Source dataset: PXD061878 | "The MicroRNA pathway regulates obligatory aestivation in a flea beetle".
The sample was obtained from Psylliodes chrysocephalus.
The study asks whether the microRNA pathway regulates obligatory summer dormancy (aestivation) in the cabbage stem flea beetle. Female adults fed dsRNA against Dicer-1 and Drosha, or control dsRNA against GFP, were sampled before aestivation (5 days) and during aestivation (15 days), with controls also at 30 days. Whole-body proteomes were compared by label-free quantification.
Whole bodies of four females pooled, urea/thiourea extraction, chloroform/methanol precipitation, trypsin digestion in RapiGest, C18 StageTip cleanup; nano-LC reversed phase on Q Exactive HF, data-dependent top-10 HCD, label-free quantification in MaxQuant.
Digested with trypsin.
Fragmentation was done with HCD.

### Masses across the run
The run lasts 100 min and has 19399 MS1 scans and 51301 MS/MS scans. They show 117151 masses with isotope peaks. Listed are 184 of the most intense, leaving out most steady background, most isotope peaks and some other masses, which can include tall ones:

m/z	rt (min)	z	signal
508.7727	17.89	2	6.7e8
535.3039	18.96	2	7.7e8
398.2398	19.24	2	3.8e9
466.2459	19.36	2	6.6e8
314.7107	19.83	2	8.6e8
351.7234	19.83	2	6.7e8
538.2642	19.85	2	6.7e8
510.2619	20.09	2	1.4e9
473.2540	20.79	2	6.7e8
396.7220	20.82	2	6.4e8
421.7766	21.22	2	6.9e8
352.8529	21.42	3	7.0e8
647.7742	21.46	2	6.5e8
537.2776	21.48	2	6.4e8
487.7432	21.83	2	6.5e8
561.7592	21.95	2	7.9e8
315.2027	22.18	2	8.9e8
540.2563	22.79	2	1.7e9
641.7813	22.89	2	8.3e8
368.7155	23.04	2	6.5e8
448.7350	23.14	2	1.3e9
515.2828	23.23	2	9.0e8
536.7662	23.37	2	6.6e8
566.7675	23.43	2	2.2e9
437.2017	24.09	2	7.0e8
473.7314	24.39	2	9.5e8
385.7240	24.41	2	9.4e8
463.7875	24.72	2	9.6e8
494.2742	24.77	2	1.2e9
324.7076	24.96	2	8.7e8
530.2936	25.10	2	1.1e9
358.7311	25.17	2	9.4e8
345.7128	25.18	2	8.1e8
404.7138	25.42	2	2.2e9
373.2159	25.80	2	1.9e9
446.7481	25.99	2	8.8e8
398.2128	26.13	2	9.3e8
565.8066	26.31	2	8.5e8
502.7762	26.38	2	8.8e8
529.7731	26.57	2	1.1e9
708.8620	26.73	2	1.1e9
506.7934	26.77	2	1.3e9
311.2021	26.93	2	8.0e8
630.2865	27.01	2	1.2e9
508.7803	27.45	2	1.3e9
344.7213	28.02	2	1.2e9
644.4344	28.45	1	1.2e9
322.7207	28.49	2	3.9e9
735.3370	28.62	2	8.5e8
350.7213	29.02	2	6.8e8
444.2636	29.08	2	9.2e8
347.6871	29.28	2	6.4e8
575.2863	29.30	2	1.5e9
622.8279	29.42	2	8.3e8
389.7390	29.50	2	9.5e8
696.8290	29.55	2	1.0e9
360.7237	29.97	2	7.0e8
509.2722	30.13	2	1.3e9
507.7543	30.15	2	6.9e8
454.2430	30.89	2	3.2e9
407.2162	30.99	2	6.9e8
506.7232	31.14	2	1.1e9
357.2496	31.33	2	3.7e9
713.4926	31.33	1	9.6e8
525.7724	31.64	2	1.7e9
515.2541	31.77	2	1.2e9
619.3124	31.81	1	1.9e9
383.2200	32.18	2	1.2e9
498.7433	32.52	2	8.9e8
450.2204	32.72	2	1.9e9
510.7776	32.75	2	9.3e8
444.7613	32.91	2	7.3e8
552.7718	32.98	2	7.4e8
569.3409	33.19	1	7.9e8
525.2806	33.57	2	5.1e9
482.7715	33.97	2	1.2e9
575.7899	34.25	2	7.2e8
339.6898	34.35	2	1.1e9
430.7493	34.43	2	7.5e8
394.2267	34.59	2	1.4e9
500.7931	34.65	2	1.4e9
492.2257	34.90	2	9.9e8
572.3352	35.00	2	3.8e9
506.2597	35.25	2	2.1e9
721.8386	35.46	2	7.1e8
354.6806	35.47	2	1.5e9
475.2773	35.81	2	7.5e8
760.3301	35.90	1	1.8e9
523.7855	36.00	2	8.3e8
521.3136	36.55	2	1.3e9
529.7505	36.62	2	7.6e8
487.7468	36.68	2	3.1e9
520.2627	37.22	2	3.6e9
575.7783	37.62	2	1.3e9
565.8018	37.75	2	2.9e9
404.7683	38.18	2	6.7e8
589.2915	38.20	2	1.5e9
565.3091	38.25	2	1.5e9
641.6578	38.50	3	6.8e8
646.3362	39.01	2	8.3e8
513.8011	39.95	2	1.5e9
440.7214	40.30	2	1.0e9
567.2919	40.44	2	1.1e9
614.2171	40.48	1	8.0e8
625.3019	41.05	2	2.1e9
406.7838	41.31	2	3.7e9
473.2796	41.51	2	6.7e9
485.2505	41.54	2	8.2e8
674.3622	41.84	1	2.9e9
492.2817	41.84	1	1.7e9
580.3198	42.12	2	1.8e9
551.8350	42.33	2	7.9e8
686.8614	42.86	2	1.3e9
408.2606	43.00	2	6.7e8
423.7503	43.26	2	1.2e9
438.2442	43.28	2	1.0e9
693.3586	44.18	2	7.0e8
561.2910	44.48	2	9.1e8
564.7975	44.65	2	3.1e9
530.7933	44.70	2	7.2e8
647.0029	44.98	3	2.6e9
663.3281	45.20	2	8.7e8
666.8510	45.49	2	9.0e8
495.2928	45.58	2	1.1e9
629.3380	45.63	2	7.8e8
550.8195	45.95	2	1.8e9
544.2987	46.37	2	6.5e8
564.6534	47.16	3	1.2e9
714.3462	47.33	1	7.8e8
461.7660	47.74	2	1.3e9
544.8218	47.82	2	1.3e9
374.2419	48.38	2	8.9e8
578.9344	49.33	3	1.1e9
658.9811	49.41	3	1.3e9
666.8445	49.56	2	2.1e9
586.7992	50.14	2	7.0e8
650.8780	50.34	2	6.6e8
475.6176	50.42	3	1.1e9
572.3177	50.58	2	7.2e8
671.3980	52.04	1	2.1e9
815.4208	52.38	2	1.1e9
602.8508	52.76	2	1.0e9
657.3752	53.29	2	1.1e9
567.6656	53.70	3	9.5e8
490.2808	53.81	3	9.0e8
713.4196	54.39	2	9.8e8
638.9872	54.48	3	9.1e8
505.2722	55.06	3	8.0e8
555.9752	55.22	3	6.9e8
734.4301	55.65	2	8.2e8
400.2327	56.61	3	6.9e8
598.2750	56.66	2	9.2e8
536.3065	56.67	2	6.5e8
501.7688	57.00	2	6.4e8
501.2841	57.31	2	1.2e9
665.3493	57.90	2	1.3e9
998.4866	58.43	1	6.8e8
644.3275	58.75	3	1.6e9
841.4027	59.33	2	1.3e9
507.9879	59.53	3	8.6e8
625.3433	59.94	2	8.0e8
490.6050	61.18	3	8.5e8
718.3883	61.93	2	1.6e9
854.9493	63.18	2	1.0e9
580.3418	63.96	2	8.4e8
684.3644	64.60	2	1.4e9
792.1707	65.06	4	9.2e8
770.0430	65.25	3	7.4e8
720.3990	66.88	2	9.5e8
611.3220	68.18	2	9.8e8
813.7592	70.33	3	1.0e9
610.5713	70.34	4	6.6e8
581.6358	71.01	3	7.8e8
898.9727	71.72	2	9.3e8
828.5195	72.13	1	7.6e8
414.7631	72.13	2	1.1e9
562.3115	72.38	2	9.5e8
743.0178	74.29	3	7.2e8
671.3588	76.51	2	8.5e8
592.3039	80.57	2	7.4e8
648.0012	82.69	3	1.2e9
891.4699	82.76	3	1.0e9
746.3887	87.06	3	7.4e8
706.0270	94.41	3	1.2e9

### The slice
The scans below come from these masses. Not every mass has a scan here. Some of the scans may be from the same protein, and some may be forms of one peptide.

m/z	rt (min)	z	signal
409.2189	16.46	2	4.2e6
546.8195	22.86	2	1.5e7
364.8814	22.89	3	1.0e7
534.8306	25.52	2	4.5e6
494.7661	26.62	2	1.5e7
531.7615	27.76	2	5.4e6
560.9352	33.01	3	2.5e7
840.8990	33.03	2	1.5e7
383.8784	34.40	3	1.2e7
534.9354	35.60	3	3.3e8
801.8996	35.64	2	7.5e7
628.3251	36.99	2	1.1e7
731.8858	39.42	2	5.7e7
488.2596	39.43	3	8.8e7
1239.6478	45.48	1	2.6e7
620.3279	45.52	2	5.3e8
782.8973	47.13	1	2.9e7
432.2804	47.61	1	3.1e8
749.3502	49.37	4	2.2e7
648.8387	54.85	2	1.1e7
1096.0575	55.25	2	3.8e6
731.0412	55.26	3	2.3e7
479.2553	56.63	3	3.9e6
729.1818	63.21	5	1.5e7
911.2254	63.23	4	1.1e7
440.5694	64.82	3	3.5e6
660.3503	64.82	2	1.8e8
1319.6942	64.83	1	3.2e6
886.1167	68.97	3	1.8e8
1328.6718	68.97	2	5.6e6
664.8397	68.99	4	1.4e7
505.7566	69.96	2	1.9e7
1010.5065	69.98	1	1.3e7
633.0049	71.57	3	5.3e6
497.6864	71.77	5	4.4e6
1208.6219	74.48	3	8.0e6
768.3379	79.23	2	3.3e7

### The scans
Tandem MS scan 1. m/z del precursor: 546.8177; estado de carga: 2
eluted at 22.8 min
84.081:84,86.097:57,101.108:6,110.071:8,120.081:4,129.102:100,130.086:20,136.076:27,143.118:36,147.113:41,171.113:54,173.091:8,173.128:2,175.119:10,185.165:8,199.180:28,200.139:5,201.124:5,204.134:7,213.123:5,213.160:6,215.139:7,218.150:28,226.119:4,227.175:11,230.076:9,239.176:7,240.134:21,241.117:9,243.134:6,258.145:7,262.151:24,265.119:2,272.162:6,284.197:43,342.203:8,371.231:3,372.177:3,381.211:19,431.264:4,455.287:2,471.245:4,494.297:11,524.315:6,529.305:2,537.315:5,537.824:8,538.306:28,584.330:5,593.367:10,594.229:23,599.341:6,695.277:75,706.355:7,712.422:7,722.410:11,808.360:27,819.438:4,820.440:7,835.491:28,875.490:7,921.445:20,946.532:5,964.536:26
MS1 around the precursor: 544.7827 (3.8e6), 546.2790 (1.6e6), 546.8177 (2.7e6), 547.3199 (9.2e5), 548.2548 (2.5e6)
Assignment: KELEVLYAK, probability 99%
From: Myosin heavy chain, muscle (PSYICH_LOCUS1747, A0A9P0CBR1)
Explained peaks: immonium K-NH3 84.081; immonium L/I 86.097; a1 101.108; y1-H2O 129.102; y1-NH3 130.086; immonium Y 136.076; y1 147.113; y2-H2O 200.139; y2-NH3 201.124; y2 218.150; b2-H2O 240.134; b2-NH3 241.117; b2 258.145; int. LEV 342.203; b3 371.231; int. ELE 372.177; y3 381.211; int. LEVL 455.287; int. ELEV 471.245; y4 494.297; p-NH3++ 538.306; y5 593.367; b5 599.341; b6 712.422; y6 722.410; y7 835.491; b7 875.490; b8 946.532; y8 964.536
Apparently also in the isolation window: AVLITGC(+57.02)DSR (2+, m/z 546.28): b2 171.113; y1 175.119; y2 262.151; b3 284.197; y5 594.229; y6 695.277; y7 808.360; y8 921.445

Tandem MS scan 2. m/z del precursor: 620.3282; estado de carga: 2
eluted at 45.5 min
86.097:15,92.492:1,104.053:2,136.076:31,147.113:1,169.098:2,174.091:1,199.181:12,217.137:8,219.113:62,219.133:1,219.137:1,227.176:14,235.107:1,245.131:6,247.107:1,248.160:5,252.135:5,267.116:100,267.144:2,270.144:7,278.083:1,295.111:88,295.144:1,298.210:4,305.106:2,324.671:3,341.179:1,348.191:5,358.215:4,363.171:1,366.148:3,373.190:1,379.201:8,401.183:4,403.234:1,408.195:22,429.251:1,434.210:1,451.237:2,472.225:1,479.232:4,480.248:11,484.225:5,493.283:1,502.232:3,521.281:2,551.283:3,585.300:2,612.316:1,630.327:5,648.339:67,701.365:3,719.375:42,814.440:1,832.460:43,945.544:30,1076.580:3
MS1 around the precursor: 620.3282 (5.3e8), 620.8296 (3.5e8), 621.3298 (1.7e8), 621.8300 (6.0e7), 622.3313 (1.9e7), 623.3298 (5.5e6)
Assignment: YMILAPATMTK, probability 99%
From: Myosin heavy chain, muscle (PSYICH_LOCUS1747, A0A9P0CBR1)
Explained peaks: immonium L/I 86.097; immonium M 104.053; immonium Y 136.076; y1 147.113; int. AP 169.098; int. IL-CO 199.181; int. MI-CO 217.137; int. IL 227.176; int. MI 245.131; y2 248.160; int. PAT-H2O 252.135; a2 267.116; y5-H2O++ 267.144; int. PAT 270.144; b2 295.111; int. ILA 298.210; y6++ 324.671; int. APAT 341.179; int. MIL 358.215; y3 379.201; int. PATM 401.183; b3 408.195; int. MILA 429.251; y4 480.248; a4 493.283; int. PATMT 502.232; b4 521.281; y5 551.283; y6-H2O 630.327; y6 648.339; y7-H2O 701.365; y7 719.375; y8 832.460; y9 945.544; y10 1076.580

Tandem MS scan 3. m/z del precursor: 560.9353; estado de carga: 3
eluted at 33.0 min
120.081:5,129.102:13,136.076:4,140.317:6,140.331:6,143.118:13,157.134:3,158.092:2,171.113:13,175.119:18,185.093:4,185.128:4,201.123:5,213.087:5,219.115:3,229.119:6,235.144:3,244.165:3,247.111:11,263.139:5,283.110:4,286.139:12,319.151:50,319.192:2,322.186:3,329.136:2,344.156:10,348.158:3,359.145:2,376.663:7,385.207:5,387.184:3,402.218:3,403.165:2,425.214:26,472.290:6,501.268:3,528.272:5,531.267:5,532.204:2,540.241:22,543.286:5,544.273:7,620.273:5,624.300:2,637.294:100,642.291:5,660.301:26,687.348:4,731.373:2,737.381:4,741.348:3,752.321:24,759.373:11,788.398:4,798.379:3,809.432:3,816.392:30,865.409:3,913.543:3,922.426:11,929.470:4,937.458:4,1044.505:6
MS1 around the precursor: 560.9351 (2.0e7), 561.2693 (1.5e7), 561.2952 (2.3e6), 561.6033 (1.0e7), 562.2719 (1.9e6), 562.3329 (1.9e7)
Assignment: KC(+57.02)LEEVGLDPDSYR, probability 99%
From: Myosin heavy chain, muscle (PSYICH_LOCUS1747, A0A9P0CBR1)
Explained peaks: immonium Y 136.076; int. GL-CO 143.118; y1-NH3 158.092; int. GL 171.113; y1 175.119; int. DP-CO 185.093; int. EV-CO 201.123; int. DP 213.087; int. EV 229.119; int. EVG 286.139; y5++ 319.151; y6++ 376.663; int. VGLD 385.207; b3 402.218; int. C(+57.02)LE 403.165; y3 425.214; int. C(+57.02)LEE 532.204; y4 540.241; y5-NH3 620.273; y5 637.294; b5-H2O 642.291; b5 660.301; a6 731.373; y6 752.321; b6 759.373; a7 788.398; b7-H2O 798.379; b7 816.392; y7 865.409; y8 922.426; b8 929.470; b9 1044.505

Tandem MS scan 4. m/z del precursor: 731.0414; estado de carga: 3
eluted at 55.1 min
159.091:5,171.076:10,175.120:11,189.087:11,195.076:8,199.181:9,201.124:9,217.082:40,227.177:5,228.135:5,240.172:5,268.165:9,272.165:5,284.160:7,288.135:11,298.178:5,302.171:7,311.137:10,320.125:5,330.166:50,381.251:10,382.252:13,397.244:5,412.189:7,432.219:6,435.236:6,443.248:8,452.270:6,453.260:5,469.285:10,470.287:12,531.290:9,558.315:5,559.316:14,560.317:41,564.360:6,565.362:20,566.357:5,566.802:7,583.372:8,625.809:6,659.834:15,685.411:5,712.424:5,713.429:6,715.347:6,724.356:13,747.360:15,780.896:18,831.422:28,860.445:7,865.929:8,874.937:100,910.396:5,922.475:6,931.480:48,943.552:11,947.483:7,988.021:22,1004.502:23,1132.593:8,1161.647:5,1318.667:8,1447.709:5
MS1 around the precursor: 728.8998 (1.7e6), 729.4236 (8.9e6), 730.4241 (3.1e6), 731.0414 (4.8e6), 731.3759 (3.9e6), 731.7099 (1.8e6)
Assignment: TDLLSTLEGEKGSLSEVQER, probability 99%
From: Myosin heavy chain, muscle (PSYICH_LOCUS1747, A0A9P0CBR1)
Explained peaks: y1 175.120; a2 189.087; int. LL-CO 199.181; int. LS 201.124; b2 217.082; int. LL 227.177; int. VQ 228.135; a3 302.171; b3 330.166; y3 432.219; b4 443.248; y4 531.290; y10++ 566.802; y12++ 659.834; y13-H2O++ 715.347; y13++ 724.356; y6 747.360; y14++ 780.896; y15++ 831.422; y7 860.445; y16-H2O++ 865.929; y16++ 874.937; y17-H2O++ 922.475; y17++ 931.480; y8 947.483; y18++ 988.021; y9 1004.502; y10 1132.593; y12 1318.667; y13 1447.709

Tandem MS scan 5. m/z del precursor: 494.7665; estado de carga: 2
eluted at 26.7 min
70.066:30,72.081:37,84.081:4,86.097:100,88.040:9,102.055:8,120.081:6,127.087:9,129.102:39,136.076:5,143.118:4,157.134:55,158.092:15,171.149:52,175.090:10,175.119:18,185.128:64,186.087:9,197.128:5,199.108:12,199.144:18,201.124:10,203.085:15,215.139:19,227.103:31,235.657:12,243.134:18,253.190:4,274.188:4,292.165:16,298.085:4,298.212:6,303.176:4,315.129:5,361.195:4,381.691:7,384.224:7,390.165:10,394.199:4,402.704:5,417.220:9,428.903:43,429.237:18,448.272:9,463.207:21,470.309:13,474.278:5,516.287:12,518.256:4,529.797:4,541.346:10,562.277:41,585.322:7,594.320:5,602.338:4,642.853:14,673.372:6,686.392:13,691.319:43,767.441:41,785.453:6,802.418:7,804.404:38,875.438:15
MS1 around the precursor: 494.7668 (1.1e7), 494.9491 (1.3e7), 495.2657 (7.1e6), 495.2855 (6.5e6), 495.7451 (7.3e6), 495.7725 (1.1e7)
Assignment: LALQ(+0.98)VC(+57.02)QR, probability 99%
From: Myosin heavy chain, muscle (PSYICH_LOCUS1747, A0A9P0CBR1)
Explained peaks: immonium V 72.081; immonium L/I 86.097; a2 157.134; y1-NH3 158.092; y1 175.119; b2 185.128; int. LQ(+0.98)-CO 215.139; int. LQ(+0.98) 243.134; b3 298.212; y2 303.176; y6++ 402.704; y3 463.207; y4 562.277; y5 691.319; y6 804.404; y7 875.438

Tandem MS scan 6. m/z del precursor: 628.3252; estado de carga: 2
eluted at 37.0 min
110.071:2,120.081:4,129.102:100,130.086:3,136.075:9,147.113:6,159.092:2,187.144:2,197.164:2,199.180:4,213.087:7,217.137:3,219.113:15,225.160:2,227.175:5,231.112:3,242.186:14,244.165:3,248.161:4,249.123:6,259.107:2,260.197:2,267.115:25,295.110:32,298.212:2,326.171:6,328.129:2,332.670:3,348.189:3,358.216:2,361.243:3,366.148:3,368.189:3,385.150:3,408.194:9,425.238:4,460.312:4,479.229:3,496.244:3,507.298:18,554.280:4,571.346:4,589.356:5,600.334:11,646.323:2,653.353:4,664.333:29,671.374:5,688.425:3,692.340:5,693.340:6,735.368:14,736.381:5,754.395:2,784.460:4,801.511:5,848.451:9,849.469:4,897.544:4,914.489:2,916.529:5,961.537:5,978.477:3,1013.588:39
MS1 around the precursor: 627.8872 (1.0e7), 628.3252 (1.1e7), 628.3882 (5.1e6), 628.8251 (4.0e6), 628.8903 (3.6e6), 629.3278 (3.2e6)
Compared with scan 2, the neutral mass is about 15.99 Da heavier. Recurring here: scan 2's b2, b3, y1 and y2. Moved by the same mass, divided by the ion's charge: that scan's y4 to 496.244, y6 to 664.333, y6++ to 332.670, y7 to 735.368, y8 to 848.451.
Assignment: YMILAPATM(+15.99)TK, probability 99%
From: Myosin heavy chain, muscle (PSYICH_LOCUS1747, A0A9P0CBR1)
Explained peaks: y1-H2O 129.102; y1-NH3 130.086; immonium Y 136.075; y1 147.113; y2 248.161; a2 267.115; b2 295.110; int. ILA 298.212; y6++ 332.670; int. MIL 358.216; y7++ 368.189; b3 408.194; y4 496.244; y6-CH4SO 600.334; y6-H2O 646.323; y6 664.333; y7-CH4SO 671.374; y7 735.368; y8-CH4SO 784.460; y8 848.451; y9-CH4SO 897.544; y9 961.537

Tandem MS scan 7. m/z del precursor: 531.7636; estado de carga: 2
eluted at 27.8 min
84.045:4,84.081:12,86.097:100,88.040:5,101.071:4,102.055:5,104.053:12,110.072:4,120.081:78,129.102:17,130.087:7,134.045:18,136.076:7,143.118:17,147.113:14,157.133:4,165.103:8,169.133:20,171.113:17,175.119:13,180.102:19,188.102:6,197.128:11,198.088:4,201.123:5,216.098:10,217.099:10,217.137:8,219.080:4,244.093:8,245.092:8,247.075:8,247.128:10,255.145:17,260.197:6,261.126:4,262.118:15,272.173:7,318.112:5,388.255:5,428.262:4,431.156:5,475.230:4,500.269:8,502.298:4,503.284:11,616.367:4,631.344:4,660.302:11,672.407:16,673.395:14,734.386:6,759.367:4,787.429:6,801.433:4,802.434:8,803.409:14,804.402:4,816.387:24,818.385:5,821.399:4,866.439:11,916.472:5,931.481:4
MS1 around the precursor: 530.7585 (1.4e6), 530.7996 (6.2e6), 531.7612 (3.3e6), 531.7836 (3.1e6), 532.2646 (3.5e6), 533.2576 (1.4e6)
Relative to scan 3, this peptide measures about 618.27 Da lighter. The peaks in common include that scan's b5, b6 and b7. Moved by the same mass: that scan's y6 to 134.045 (y1 here).
Assignment: KC(+57.02)LEEVGLD, probability 55%
From: Myosin heavy chain, muscle (PSYICH_LOCUS1747, A0A9P0CBR1), if the peptide is right
Explained peaks: immonium E-H2O 84.045; immonium K-NH3 84.081; immonium L/I 86.097; immonium D 88.040; immonium E 102.055; y1 134.045; y2 247.128; b5 660.302; b6 759.367; b7 816.387

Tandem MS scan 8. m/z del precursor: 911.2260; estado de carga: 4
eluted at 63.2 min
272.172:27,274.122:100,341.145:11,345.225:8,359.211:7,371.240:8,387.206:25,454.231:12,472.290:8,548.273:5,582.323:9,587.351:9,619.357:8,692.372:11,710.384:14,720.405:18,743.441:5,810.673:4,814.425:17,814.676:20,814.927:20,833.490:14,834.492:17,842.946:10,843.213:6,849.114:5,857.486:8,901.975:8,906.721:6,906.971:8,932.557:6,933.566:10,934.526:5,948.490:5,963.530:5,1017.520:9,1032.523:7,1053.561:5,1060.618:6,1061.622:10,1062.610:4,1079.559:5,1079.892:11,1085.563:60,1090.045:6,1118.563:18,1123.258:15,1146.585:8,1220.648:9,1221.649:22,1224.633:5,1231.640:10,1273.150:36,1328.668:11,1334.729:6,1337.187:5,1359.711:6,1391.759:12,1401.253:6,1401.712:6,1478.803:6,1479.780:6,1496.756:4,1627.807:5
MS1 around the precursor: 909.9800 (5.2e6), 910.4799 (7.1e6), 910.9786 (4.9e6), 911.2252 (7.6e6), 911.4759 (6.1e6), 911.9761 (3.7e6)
Assignment: C(+57.02)IIPNELKQPGVIDSHLVMHQLTC(+57.02)NGVLEGIR via the M+1 peak, probability 95%
From: Myosin heavy chain, muscle (PSYICH_LOCUS1747, A0A9P0CBR1)
Explained peaks: b2 274.122; int. PNE 341.145; y3 345.225; a3 359.211; b3 387.206; int. IPNE 454.231; int. PNELK 582.323; y5 587.351; int. PNELKQ 710.384; y7 743.441; y29++++ 814.425; y29++++ isotope 814.676; y29++++ 2nd isotope 814.927; y23+++ 849.114; y8 857.486; p-NH3++++ 906.721; p-NH3++++ isotope 906.971; y9 1017.520; y18++ 1032.523; b9-NH3 1079.559; y29+++ 1085.563; y19++ 1090.045; y10 1118.563; y30+++ 1123.258; y20++ 1146.585; y22++ 1224.633; y11 1231.640; y23++ 1273.150; y24-NH3++ 1328.668; y24++ 1337.187; y12 1359.711; y13 1496.756; y14 1627.807

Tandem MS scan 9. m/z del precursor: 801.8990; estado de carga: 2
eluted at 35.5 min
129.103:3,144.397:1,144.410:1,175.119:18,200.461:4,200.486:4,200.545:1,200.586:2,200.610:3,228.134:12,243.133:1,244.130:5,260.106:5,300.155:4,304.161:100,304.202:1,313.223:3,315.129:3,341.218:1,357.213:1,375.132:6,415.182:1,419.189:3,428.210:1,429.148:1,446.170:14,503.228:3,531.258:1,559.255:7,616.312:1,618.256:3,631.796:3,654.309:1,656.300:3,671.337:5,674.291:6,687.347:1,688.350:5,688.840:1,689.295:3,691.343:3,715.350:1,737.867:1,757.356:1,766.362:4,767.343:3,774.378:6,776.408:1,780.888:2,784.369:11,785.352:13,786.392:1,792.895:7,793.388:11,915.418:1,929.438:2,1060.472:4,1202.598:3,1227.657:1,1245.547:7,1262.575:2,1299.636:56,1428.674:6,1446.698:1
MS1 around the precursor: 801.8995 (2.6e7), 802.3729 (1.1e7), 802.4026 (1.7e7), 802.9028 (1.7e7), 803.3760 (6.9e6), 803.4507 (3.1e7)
Assignment: AGVLGQMEELRDER, probability 99%
From: Myosin heavy chain, muscle (PSYICH_LOCUS1747, A0A9P0CBR1)
Explained peaks: y1 175.119; b3 228.134; int. EL 243.133; int. QM 260.106; y2 304.161; a4 313.223; b4 341.218; y3 419.189; int. GQME 446.170; y10++ 631.796; y12++ 737.867; p-H2O++ 792.895; p-NH3++ 793.388; b9 915.418; y7-NH3 929.438; y8-NH3 1060.472; y10-NH3 1245.547; y10 1262.575; b12 1299.636; b13 1428.674

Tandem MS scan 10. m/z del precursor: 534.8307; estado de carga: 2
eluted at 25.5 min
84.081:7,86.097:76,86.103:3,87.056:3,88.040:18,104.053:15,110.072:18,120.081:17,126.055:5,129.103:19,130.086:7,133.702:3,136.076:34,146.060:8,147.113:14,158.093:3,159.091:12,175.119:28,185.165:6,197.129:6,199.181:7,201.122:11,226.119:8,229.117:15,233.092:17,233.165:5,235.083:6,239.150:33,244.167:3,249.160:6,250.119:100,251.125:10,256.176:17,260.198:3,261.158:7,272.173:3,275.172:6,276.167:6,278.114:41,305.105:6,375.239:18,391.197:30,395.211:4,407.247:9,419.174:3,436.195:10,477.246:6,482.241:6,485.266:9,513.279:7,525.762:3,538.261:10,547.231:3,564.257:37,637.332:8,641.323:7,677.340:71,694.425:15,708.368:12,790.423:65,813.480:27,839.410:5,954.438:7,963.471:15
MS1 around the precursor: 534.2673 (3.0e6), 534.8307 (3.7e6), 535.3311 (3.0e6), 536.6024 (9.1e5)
Assignment: VRPLLN(+0.98)VTR, probability 95%
From: Myosin heavy chain, muscle (PSYICH_LOCUS1747, A0A9P0CBR1)
Explained peaks: immonium L/I 86.097; y1-NH3 158.093; y1 175.119; b2-NH3 239.150; b2 256.176; y2 276.167; y3 375.239; y7++ 407.247; b6 694.425; y7 813.480

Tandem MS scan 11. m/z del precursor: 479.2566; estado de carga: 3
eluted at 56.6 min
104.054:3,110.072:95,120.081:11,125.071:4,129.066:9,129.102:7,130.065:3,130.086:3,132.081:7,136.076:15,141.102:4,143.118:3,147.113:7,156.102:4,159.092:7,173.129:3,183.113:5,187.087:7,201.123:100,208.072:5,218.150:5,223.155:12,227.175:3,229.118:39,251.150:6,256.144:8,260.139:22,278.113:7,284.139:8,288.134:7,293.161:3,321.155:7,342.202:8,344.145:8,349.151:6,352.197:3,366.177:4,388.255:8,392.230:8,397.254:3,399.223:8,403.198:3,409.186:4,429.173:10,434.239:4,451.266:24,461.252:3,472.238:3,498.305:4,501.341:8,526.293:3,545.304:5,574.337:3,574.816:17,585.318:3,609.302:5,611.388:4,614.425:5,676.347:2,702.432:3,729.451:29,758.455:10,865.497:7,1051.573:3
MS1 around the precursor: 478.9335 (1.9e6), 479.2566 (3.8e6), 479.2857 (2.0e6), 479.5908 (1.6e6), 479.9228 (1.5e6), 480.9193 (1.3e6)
Assignment: TWPWYKLWQK, probability 99%
From: Myosin heavy chain, muscle (PSYICH_LOCUS1747, A0A9P0CBR1)
Explained peaks: y1-H2O 129.102; y1-NH3 130.086; immonium Y 136.076; y1 147.113; immonium W 159.092; a2 260.139; b2 288.134; y3 461.252; y7++ 526.293; y4 574.337; y8++ 574.816; y5 702.432; y6 865.497; y7 1051.573

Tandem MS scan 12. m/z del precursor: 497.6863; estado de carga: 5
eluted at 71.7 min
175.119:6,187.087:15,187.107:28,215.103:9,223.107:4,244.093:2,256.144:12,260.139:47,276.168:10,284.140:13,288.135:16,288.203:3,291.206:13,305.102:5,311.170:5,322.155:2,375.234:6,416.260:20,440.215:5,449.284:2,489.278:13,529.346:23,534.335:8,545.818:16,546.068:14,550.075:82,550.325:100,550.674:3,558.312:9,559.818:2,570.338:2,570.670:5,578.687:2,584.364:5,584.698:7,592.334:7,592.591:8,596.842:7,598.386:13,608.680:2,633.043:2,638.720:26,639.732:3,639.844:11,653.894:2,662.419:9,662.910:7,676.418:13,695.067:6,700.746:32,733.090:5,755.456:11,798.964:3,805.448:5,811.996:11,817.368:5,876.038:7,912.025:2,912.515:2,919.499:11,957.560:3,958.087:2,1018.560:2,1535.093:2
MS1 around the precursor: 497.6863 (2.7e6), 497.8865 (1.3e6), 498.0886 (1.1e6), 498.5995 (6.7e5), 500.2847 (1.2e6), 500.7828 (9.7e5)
Compared with scan 10, the neutral mass is about 1415.75 Da heavier. Shared peaks include scan 10's y1, y2 and y3.
Assignment: TWPWYKLWQKVRPLLNVTR, probability 99%
From: Myosin heavy chain, muscle (PSYICH_LOCUS1747, A0A9P0CBR1)
Explained peaks: y1 175.119; a2 260.139; y2 276.168; b2 288.135; y3 375.234; y4 489.278; y9++ 534.335; b12+++ 558.312; y14+++ 584.364; y14+++ isotope 584.698; y10++ 598.386; y15+++ 638.720; y11-NH3++ 653.894; y11++ 662.419; y16+++ 700.746; y17+++ 733.090; y12++ 755.456; y13++ 811.996; y14++ 876.038; y15++ 957.560

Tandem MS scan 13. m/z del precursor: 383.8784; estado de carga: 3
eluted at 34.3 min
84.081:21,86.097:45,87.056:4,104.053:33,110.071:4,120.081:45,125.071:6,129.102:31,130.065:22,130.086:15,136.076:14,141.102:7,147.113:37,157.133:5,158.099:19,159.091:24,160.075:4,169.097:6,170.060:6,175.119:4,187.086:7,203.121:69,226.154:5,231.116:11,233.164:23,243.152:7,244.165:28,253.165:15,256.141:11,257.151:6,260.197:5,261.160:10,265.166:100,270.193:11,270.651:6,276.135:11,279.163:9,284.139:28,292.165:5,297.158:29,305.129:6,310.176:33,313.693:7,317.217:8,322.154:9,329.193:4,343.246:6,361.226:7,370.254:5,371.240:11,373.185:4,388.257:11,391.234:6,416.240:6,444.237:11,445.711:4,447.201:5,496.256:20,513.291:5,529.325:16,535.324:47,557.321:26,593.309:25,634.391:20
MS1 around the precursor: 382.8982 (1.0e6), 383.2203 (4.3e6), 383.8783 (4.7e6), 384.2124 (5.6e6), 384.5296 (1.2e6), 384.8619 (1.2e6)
Assignment: LRTWPWYK, probability 99%
From: Myosin heavy chain, muscle (PSYICH_LOCUS1747, A0A9P0CBR1)
Explained peaks: immonium K-NH3 84.081; immonium L/I 86.097; y1-H2O 129.102; y1-NH3 130.086; immonium Y 136.076; y1 147.113; immonium W 159.091; b2-NH3 253.165; b2 270.193; b4-NH3++ 270.651; b4++ 279.163; y2-H2O 292.165; y4++ 297.158; y2 310.176; a3 343.246; b3 371.240; int. RTW 444.237; int. PWY 447.201; y3 496.256; a4 529.325; b4 557.321; y4 593.309
Apparently also in the isolation window: MVFAGLK (2+, m/z 383.22): b2 231.116; y2 260.197; y3 317.217; y4 388.257; y5 535.324; y6 634.391

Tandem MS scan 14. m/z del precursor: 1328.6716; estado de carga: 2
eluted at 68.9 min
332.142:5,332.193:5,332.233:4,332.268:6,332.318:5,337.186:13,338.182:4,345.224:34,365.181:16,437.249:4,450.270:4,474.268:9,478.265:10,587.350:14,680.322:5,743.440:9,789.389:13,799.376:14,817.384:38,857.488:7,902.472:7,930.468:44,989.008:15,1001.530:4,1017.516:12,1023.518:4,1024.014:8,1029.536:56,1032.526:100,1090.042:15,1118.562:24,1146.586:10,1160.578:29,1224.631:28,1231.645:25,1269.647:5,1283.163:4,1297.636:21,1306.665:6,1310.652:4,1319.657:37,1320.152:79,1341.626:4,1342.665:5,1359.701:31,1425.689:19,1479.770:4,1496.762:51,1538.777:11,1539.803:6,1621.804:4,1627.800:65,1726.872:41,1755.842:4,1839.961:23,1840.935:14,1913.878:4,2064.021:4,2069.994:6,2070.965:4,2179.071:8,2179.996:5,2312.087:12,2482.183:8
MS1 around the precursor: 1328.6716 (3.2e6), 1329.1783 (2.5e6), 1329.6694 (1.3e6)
Assignment: (-17.03)-QPGVIDSHLVMHQLTC(+57.02)NGVLEGIR, probability 99%
From: Myosin heavy chain, muscle (PSYICH_LOCUS1747, A0A9P0CBR1)
Explained peaks: a4 337.186; int. SHL 338.182; y3 345.224; b4 365.181; int. SHLV 437.249; a5 450.270; y4 474.268; b5 478.265; y5 587.350; b7 680.322; y7 743.440; a8 789.389; b8-H2O 799.376; b8 817.384; y8 857.488; a9 902.472; b9 930.468; y17++ 989.008; y9 1017.516; y18-H2O++ 1023.518; y18-NH3++ 1024.014; b10 1029.536; y18++ 1032.526; y19++ 1090.042; y10 1118.562; y20++ 1146.586; b11 1160.578; y22++ 1224.631; y11 1231.645; a12 1269.647; b12 1297.636; p-H2O++ 1319.657; p-NH3++ 1320.152; y12-NH3 1342.665; y12 1359.701; b13 1425.689; y13 1496.762; b14 1538.777; b15-H2O 1621.804; y14 1627.800; y15 1726.872; y16 1839.961; b19 2069.994; y19 2179.071

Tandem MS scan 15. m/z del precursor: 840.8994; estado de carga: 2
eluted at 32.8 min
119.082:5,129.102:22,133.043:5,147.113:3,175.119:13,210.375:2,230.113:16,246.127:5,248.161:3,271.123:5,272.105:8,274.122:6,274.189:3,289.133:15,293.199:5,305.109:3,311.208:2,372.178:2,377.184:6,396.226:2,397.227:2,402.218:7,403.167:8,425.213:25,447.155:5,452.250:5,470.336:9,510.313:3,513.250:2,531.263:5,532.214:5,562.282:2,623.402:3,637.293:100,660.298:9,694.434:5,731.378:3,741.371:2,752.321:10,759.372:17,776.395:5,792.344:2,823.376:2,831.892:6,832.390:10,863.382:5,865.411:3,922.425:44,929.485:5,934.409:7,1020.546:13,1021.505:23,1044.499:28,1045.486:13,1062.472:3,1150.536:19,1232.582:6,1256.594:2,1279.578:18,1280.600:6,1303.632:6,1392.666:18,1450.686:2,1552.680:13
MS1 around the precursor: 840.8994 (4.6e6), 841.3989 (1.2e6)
Same neutral mass as scan 3, in a different charge state and at about the same time. Shared peaks include that scan's b8, b9, y1, y3, y5, y6, y7 and y8.
Assignment: KC(+57.02)LEEVGLDPDSYR, probability 99%
From: Myosin heavy chain, muscle (PSYICH_LOCUS1747, A0A9P0CBR1)
Explained peaks: immonium C(cam) 133.043; y1 175.119; int. C(+57.02)L-CO 246.127; b2-H2O 271.123; b2-NH3 272.105; int. C(+57.02)L 274.122; b2 289.133; int. LEE 372.178; b3 402.218; int. C(+57.02)LE 403.167; y3 425.213; b4-H2O 513.250; b4 531.263; b10-H2O++ 562.282; y5 637.293; b5 660.298; a6 731.378; b6-H2O 741.371; y6 752.321; b6 759.372; p-H2O++ 831.892; p-NH3++ 832.390; y7 865.411; y8 922.425; b8 929.485; y9 1021.505; b9 1044.499; y10 1150.536; b11 1256.594; y11 1279.578; y12 1392.666; y13 1552.680

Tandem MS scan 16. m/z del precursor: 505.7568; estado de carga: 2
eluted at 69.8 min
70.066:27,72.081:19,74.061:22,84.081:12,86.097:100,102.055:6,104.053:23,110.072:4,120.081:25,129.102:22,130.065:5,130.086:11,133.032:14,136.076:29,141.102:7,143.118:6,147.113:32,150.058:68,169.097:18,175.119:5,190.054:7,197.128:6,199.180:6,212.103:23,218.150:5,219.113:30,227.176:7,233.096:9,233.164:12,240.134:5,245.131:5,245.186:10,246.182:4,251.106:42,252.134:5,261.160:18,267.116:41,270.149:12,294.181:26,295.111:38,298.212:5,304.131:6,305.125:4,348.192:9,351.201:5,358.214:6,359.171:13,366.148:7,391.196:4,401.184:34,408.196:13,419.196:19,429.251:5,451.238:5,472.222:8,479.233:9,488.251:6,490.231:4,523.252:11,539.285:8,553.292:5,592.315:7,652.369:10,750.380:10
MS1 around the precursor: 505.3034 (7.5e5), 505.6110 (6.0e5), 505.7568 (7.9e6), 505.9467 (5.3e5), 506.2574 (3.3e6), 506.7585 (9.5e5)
Compared with scan 2, the neutral mass is about 229.14 Da lighter. Shared peaks include that scan's b2 and b3. Shifted by that mass: that scan's y3 to 150.058 (y1 here), y4 to 251.106 (y2 here), y6 to 419.196 (y4 here), y7 to 490.231 (y5 here).
Assignment: YMILAPATM, probability 99%
From: Myosin heavy chain, muscle (PSYICH_LOCUS1747, A0A9P0CBR1)
Explained peaks: immonium P 70.066; immonium T 74.061; immonium L/I 86.097; immonium M 104.053; immonium Y 136.076; int. AP-CO 141.102; y1 150.058; int. AP 169.097; int. IL-CO 199.180; int. IL 227.176; y2-H2O 233.096; int. APA 240.134; int. MI 245.131; y2 251.106; a2 267.116; b2 295.111; int. ILA 298.212; y3-H2O 304.131; int. MIL 358.214; y4-H2O 401.184; b3 408.196; y4 419.196; int. MILA 429.251; y5-H2O 472.222; y5 490.231; b5 592.315

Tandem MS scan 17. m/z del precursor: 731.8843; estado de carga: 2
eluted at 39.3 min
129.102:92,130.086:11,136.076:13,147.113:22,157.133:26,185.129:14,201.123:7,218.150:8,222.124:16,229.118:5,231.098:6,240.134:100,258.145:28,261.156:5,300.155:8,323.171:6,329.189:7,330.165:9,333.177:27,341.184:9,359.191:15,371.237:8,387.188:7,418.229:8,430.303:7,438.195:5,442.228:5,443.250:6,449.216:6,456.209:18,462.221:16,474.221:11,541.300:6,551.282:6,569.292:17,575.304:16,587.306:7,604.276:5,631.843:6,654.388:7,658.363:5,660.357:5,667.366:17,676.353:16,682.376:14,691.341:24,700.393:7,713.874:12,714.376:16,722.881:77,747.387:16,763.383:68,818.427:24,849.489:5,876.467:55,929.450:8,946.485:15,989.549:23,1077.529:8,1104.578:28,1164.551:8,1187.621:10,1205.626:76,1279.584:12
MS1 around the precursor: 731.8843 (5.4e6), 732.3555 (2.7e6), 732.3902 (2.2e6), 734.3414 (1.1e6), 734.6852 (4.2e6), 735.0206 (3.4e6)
Assignment: EKTDLLSTLEGEK, probability 99%
From: Myosin heavy chain, muscle (PSYICH_LOCUS1747, A0A9P0CBR1)
Explained peaks: y1-H2O 129.102; y1-NH3 130.086; y1 147.113; int. LS 201.123; int. DL 229.118; b2-H2O 240.134; b2 258.145; y6-NH3++ 330.165; y3 333.177; b3-H2O 341.184; b3 359.191; int. TDLL 443.250; b4-H2O 456.209; y4 462.221; b4 474.221; b5-H2O 569.292; y5 575.304; b5 587.306; y12-H2O++ 658.363; y12++ 667.366; y6 676.353; b6-H2O 682.376; b6 700.393; p-H2O++ 722.881; y7 763.383; y8 876.467; y9 989.549; y10 1104.578; b11 1187.621; y11 1205.626
Apparently also in the isolation window: ALDSMQASLEAEAK (2+, m/z 732.35): b2 185.129; y2 218.150; b3 300.155; b4 387.188; y4 418.229; y6 660.357; y7 747.387; y8 818.427; y9 946.485; y10 1077.529; y11 1164.551; y12 1279.584

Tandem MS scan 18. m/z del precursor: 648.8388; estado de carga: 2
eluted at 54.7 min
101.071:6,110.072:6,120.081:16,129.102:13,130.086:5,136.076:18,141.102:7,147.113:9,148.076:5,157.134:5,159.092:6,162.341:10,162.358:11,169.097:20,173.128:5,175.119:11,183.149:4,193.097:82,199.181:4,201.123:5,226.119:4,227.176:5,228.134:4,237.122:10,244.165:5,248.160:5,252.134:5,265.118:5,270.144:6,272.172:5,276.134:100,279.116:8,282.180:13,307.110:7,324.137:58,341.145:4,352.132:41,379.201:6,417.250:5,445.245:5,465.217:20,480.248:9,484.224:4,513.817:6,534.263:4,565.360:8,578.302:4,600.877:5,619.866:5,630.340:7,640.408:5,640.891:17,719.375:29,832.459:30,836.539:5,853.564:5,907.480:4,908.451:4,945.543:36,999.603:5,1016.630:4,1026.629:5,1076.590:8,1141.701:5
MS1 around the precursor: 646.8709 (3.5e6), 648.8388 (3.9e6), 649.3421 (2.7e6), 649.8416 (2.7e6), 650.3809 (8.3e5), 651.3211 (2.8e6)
Compared with scan 2, this peptide measures about 57.02 Da heavier. Shared peaks include that scan's y1, y2, y3, y4, y7, y8, y9 and y10. Moved by the same mass: that scan's b2 to 352.132, b3 to 465.217, b4 to 578.302.
Assignment: (+57.02)-YMILAPATMTK, probability 80%
From: Myosin heavy chain, muscle (PSYICH_LOCUS1747, A0A9P0CBR1), if the peptide is right
Explained peaks: y1-H2O 129.102; y1-NH3 130.086; immonium Y 136.076; int. AP-CO 141.102; y1 147.113; int. AP 169.097; a1 193.097; int. IL-CO 199.181; int. IL 227.176; y2 248.160; int. PAT-H2O 252.134; int. PAT 270.144; int. LAP 282.180; a2 324.137; b2 352.132; y3 379.201; b3 465.217; y4 480.248; y5-NH3 534.263; b4 578.302; y7 719.375; y8 832.459; y9 945.543; y10 1076.590

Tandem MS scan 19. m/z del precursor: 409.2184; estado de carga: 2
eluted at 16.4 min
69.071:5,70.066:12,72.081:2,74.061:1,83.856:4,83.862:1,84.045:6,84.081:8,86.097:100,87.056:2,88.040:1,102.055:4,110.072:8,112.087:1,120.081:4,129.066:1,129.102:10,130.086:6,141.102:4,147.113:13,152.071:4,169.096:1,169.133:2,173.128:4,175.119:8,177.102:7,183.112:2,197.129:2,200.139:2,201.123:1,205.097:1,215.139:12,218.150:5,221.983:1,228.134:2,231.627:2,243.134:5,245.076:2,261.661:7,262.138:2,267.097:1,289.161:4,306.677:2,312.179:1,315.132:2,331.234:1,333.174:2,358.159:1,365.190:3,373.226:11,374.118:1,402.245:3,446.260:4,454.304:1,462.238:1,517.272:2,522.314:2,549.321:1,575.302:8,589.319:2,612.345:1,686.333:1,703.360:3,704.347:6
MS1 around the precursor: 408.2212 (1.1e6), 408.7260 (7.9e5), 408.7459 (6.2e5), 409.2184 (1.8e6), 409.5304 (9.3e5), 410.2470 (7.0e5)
Assignment: IEDEIAK, probability 99%
From: Myosin heavy chain, muscle (PSYICH_LOCUS1747, A0A9P0CBR1)
Explained peaks: immonium E-H2O 84.045; immonium K-NH3 84.081; immonium L/I 86.097; immonium D 88.040; immonium E 102.055; y1-H2O 129.102; y1-NH3 130.086; y1 147.113; y2-H2O 200.139; y2-NH3 201.123; a2 215.139; y2 218.150; b2 243.134; int. ED 245.076; y3 331.234; b3 358.159; int. EDE 374.118; y5 575.302; y6-H2O 686.333; y6 704.347

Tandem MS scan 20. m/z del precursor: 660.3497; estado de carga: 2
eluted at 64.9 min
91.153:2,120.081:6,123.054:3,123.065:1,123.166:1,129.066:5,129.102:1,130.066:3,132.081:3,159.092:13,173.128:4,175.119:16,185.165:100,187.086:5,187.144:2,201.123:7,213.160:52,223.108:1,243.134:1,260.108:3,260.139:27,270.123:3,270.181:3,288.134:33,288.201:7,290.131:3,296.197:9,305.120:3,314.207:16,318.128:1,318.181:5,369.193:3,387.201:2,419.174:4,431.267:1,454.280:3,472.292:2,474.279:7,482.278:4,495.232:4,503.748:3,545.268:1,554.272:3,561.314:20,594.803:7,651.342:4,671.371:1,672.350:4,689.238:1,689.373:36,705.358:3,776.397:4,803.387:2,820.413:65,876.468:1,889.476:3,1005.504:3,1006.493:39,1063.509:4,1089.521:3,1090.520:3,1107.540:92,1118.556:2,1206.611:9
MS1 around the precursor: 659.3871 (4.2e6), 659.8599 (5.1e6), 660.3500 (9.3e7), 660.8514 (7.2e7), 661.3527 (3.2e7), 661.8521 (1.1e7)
Assignment: IVTWMQSWIR, probability 99%
From: Myosin heavy chain, muscle (PSYICH_LOCUS1747, A0A9P0CBR1)
Explained peaks: immonium W 159.092; int. VT-CO 173.128; y1 175.119; a2 185.165; int. VT 201.123; b2 213.160; int. MQ 260.108; int. TW-CO 260.139; int. TW-H2O 270.123; int. TW 288.134; y2 288.201; int. WM-CO 290.131; b3-H2O 296.197; b3 314.207; int. WM 318.128; int. VTW-H2O 369.193; int. VTW 387.201; int. TWM 419.174; y3 474.279; b4-H2O 482.278; y7-NH3++ 495.232; y7++ 503.748; y8-H2O++ 545.268; y8++ 554.272; y4 561.314; y9-H2O++ 594.803; p-H2O++ 651.342; y5-NH3 672.350; y5 689.373; y6-NH3 803.387; y6 820.413; y7 1006.493; y8-H2O 1089.521; y8-NH3 1090.520; y8 1107.540; y9 1206.611

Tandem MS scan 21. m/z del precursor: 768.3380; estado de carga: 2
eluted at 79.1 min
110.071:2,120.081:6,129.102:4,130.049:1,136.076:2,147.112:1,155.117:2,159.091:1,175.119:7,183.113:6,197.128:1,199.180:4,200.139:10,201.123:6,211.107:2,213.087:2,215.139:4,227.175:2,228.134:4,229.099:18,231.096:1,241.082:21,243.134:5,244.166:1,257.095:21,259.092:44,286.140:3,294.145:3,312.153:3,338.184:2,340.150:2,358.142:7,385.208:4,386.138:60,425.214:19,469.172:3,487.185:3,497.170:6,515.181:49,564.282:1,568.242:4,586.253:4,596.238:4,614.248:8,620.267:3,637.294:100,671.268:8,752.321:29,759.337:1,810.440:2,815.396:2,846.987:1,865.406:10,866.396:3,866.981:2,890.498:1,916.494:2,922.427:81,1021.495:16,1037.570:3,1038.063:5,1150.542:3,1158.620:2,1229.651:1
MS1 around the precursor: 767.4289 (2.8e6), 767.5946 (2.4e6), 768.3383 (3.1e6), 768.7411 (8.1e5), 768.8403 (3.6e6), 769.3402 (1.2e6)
Against scan 3, this peptide measures about 145.12 Da lighter. Recurring here: scan 3's y1, y3, y5, y6, y7 and y8. Moved by the same mass: that scan's b3 to 257.095 (b2 here), b5 to 515.181 (b4 here), b6 to 614.248 (b5 here), b7 to 671.268 (b6 here).
Assignment: C(+39.99)LEEVGLDPDSYR, probability 75%
From: Myosin heavy chain, muscle (PSYICH_LOCUS1747, A0A9P0CBR1), if the peptide is right
Explained peaks: immonium Y 136.076; y1 175.119; int. DP 213.087; int. LE-CO 215.139; a2 229.099; int. EE-CO 231.096; int. EE-H2O 241.082; int. LE 243.134; b2 257.095; int. EE 259.092; int. EVG 286.140; y2 338.184; a3 358.142; int. VGLD 385.208; b3 386.138; y3 425.214; a4 487.185; b4-H2O 497.170; b4 515.181; a5 586.253; b5-H2O 596.238; b5 614.248; y5-NH3 620.267; y5 637.294; b6 671.268; y6 752.321; p-H2O++ 759.337; y7 865.406; y8 922.427; y9 1021.495; y10 1150.542

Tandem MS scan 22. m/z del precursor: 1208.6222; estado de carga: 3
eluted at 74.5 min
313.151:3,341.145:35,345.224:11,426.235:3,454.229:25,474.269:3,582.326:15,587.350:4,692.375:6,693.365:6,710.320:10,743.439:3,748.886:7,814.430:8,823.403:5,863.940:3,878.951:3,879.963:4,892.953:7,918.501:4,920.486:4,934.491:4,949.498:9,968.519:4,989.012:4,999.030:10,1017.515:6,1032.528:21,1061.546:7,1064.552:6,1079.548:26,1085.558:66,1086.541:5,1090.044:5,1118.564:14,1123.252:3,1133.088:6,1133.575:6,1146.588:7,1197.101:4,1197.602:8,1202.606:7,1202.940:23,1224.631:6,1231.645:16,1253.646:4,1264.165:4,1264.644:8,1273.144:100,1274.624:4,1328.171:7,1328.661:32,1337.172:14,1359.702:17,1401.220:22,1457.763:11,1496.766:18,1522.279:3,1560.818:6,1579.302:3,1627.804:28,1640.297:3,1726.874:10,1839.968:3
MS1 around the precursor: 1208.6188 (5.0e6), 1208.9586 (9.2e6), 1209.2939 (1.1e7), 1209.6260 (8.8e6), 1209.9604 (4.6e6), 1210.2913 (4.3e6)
Relative to scan 14, this peptide measures about 967.52 Da heavier. Shared peaks include scan 14's y14, y15, y16, y17++, y18++, y19++, y20++ and y22++.
Assignment: C(+39.99)IIPNELKQPGVIDSHLVMHQLTC(+57.02)NGVLEGIR, probability 70%
From: Myosin heavy chain, muscle (PSYICH_LOCUS1747, A0A9P0CBR1), if the peptide is right
Explained peaks: int. PNE 341.145; y3 345.224; int. IPNE 454.229; y4 474.269; int. PNELK 582.326; y5 587.350; b6 710.320; y7 743.439; y13++ 748.886; b7 823.403; y15++ 863.940; b16++ 892.953; y16++ 920.486; b17++ 949.498; y17++ 989.012; b18++ 999.030; y9 1017.515; y18++ 1032.528; b9-H2O 1061.546; b19++ 1064.552; b9 1079.548; y29+++ 1085.558; y19++ 1090.044; y10 1118.564; y30+++ 1123.252; b20++ 1133.088; y20++ 1146.588; b21++ 1197.101; b21++ isotope 1197.602; p-H2O+++ 1202.606; p-NH3+++ 1202.940; y22++ 1224.631; y11 1231.645; b22++ 1253.646; y23-H2O++ 1264.165; y23-NH3++ 1264.644; y23++ 1273.144; y24-H2O++ 1328.171; y24-NH3++ 1328.661; y24++ 1337.172; y12 1359.702; y25++ 1401.220; y26++ 1457.763; y13 1496.766; y27++ 1522.279; b14 1560.818; y28++ 1579.302; y14 1627.804; b29++ 1640.297; y15 1726.874; y16 1839.968

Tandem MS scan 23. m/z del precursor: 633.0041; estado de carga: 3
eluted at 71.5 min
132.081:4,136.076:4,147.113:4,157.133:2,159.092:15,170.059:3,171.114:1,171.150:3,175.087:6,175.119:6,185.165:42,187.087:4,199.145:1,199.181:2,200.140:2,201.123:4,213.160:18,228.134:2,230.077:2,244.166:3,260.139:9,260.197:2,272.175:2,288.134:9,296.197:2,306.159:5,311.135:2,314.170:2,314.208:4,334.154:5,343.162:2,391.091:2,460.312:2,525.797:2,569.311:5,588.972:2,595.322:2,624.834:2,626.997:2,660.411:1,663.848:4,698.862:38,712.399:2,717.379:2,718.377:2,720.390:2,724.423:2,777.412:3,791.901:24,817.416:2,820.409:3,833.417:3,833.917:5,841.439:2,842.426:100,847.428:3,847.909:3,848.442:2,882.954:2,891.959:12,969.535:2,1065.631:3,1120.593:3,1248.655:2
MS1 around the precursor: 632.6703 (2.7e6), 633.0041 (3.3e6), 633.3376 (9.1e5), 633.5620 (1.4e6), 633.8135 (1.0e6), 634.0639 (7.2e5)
Assignment: IVTWMQSWIRGYLSR via the M+1 peak, probability 99%
From: Myosin heavy chain, muscle (PSYICH_LOCUS1747, A0A9P0CBR1)
Explained peaks: immonium Y 136.076; immonium W 159.092; y1 175.119; a2 185.165; int. VT 201.123; b2 213.160; int. TW-CO 260.139; int. TW 288.134; b3-H2O 296.197; b3 314.208; y8++ 525.797; y9++ 569.311; y5 595.322; y10-NH3++ 624.834; p-NH3+++ 626.997; y11++ 698.862; y12++ 791.901; y13-H2O++ 833.417; y13-NH3++ 833.917; y13++ 842.426; y14-H2O++ 882.954; y14++ 891.959; y9-NH3 1120.593; y10-NH3 1248.655

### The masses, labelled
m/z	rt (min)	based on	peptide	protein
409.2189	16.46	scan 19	IEDEIAK	Myosin heavy chain, muscle (A0A9P0CBR1)
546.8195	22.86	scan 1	KELEVLYAK	Myosin heavy chain, muscle (A0A9P0CBR1)
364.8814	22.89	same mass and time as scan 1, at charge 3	KELEVLYAK	Myosin heavy chain, muscle (A0A9P0CBR1)
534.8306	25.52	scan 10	VRPLLN(+0.98)VTR	Myosin heavy chain, muscle (A0A9P0CBR1)
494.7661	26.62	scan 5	LALQ(+0.98)VC(+57.02)QR	Myosin heavy chain, muscle (A0A9P0CBR1)
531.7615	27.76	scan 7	KC(+57.02)LEEVGLD (uncertain)	Myosin heavy chain, muscle (A0A9P0CBR1), if the peptide is right
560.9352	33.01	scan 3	KC(+57.02)LEEVGLDPDSYR	Myosin heavy chain, muscle (A0A9P0CBR1)
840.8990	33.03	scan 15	KC(+57.02)LEEVGLDPDSYR	Myosin heavy chain, muscle (A0A9P0CBR1)
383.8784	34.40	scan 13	LRTWPWYK	Myosin heavy chain, muscle (A0A9P0CBR1)
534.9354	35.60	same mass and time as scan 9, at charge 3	AGVLGQMEELRDER	Myosin heavy chain, muscle (A0A9P0CBR1)
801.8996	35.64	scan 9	AGVLGQMEELRDER	Myosin heavy chain, muscle (A0A9P0CBR1)
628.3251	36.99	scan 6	YMILAPATM(+15.99)TK	Myosin heavy chain, muscle (A0A9P0CBR1)
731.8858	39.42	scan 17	EKTDLLSTLEGEK	Myosin heavy chain, muscle (A0A9P0CBR1)
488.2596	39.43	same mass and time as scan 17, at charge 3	EKTDLLSTLEGEK	Myosin heavy chain, muscle (A0A9P0CBR1)
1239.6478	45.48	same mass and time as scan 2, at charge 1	YMILAPATMTK	Myosin heavy chain, muscle (A0A9P0CBR1)
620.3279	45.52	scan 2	YMILAPATMTK	Myosin heavy chain, muscle (A0A9P0CBR1)
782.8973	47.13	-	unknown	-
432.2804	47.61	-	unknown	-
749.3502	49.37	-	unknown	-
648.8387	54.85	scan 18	(+57.02)-YMILAPATMTK (uncertain)	Myosin heavy chain, muscle (A0A9P0CBR1), if the peptide is right
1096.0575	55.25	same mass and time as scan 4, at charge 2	TDLLSTLEGEKGSLSEVQER	Myosin heavy chain, muscle (A0A9P0CBR1)
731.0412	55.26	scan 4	TDLLSTLEGEKGSLSEVQER	Myosin heavy chain, muscle (A0A9P0CBR1)
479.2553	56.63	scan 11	TWPWYKLWQK	Myosin heavy chain, muscle (A0A9P0CBR1)
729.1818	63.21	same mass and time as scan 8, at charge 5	C(+57.02)IIPNELKQPGVIDSHLVMHQLTC(+57.02)NGVLEGIR via the M+1 peak	Myosin heavy chain, muscle (A0A9P0CBR1)
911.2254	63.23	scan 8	C(+57.02)IIPNELKQPGVIDSHLVMHQLTC(+57.02)NGVLEGIR via the M+1 peak	Myosin heavy chain, muscle (A0A9P0CBR1)
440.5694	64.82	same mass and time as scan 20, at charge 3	IVTWMQSWIR	Myosin heavy chain, muscle (A0A9P0CBR1)
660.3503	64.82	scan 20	IVTWMQSWIR	Myosin heavy chain, muscle (A0A9P0CBR1)
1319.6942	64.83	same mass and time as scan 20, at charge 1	IVTWMQSWIR	Myosin heavy chain, muscle (A0A9P0CBR1)
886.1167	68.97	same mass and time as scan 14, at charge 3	(-17.03)-QPGVIDSHLVMHQLTC(+57.02)NGVLEGIR	Myosin heavy chain, muscle (A0A9P0CBR1)
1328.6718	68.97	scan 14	(-17.03)-QPGVIDSHLVMHQLTC(+57.02)NGVLEGIR	Myosin heavy chain, muscle (A0A9P0CBR1)
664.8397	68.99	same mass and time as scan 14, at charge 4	(-17.03)-QPGVIDSHLVMHQLTC(+57.02)NGVLEGIR	Myosin heavy chain, muscle (A0A9P0CBR1)
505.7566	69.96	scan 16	YMILAPATM	Myosin heavy chain, muscle (A0A9P0CBR1)
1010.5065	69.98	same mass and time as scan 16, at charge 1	YMILAPATM	Myosin heavy chain, muscle (A0A9P0CBR1)
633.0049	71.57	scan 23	IVTWMQSWIRGYLSR via the M+1 peak	Myosin heavy chain, muscle (A0A9P0CBR1)
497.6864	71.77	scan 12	TWPWYKLWQKVRPLLNVTR	Myosin heavy chain, muscle (A0A9P0CBR1)
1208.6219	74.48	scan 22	C(+39.99)IIPNELKQPGVIDSHLVMHQLTC(+57.02)NGVLEGIR (uncertain)	Myosin heavy chain, muscle (A0A9P0CBR1), if the peptide is right
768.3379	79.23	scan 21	C(+39.99)LEEVGLDPDSYR (uncertain)	Myosin heavy chain, muscle (A0A9P0CBR1), if the peptide is right

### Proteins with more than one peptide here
- Scans 1, 2, 3, 4, 5, 6, 8, 9, 10, 11, 12, 13, 14, 15, 16, 17, 19, 20 and 23: 17 peptides of Myosin heavy chain, muscle (PSYICH_LOCUS1747, A0A9P0CBR1). These scans cover residues 671-702, 721-731, 741-754, 764-777, 781-795, 806-813, 821-848, 868-876 and 880-901 of its 1962 residues. Scans 7, 18, 21 and 22 may belong here too.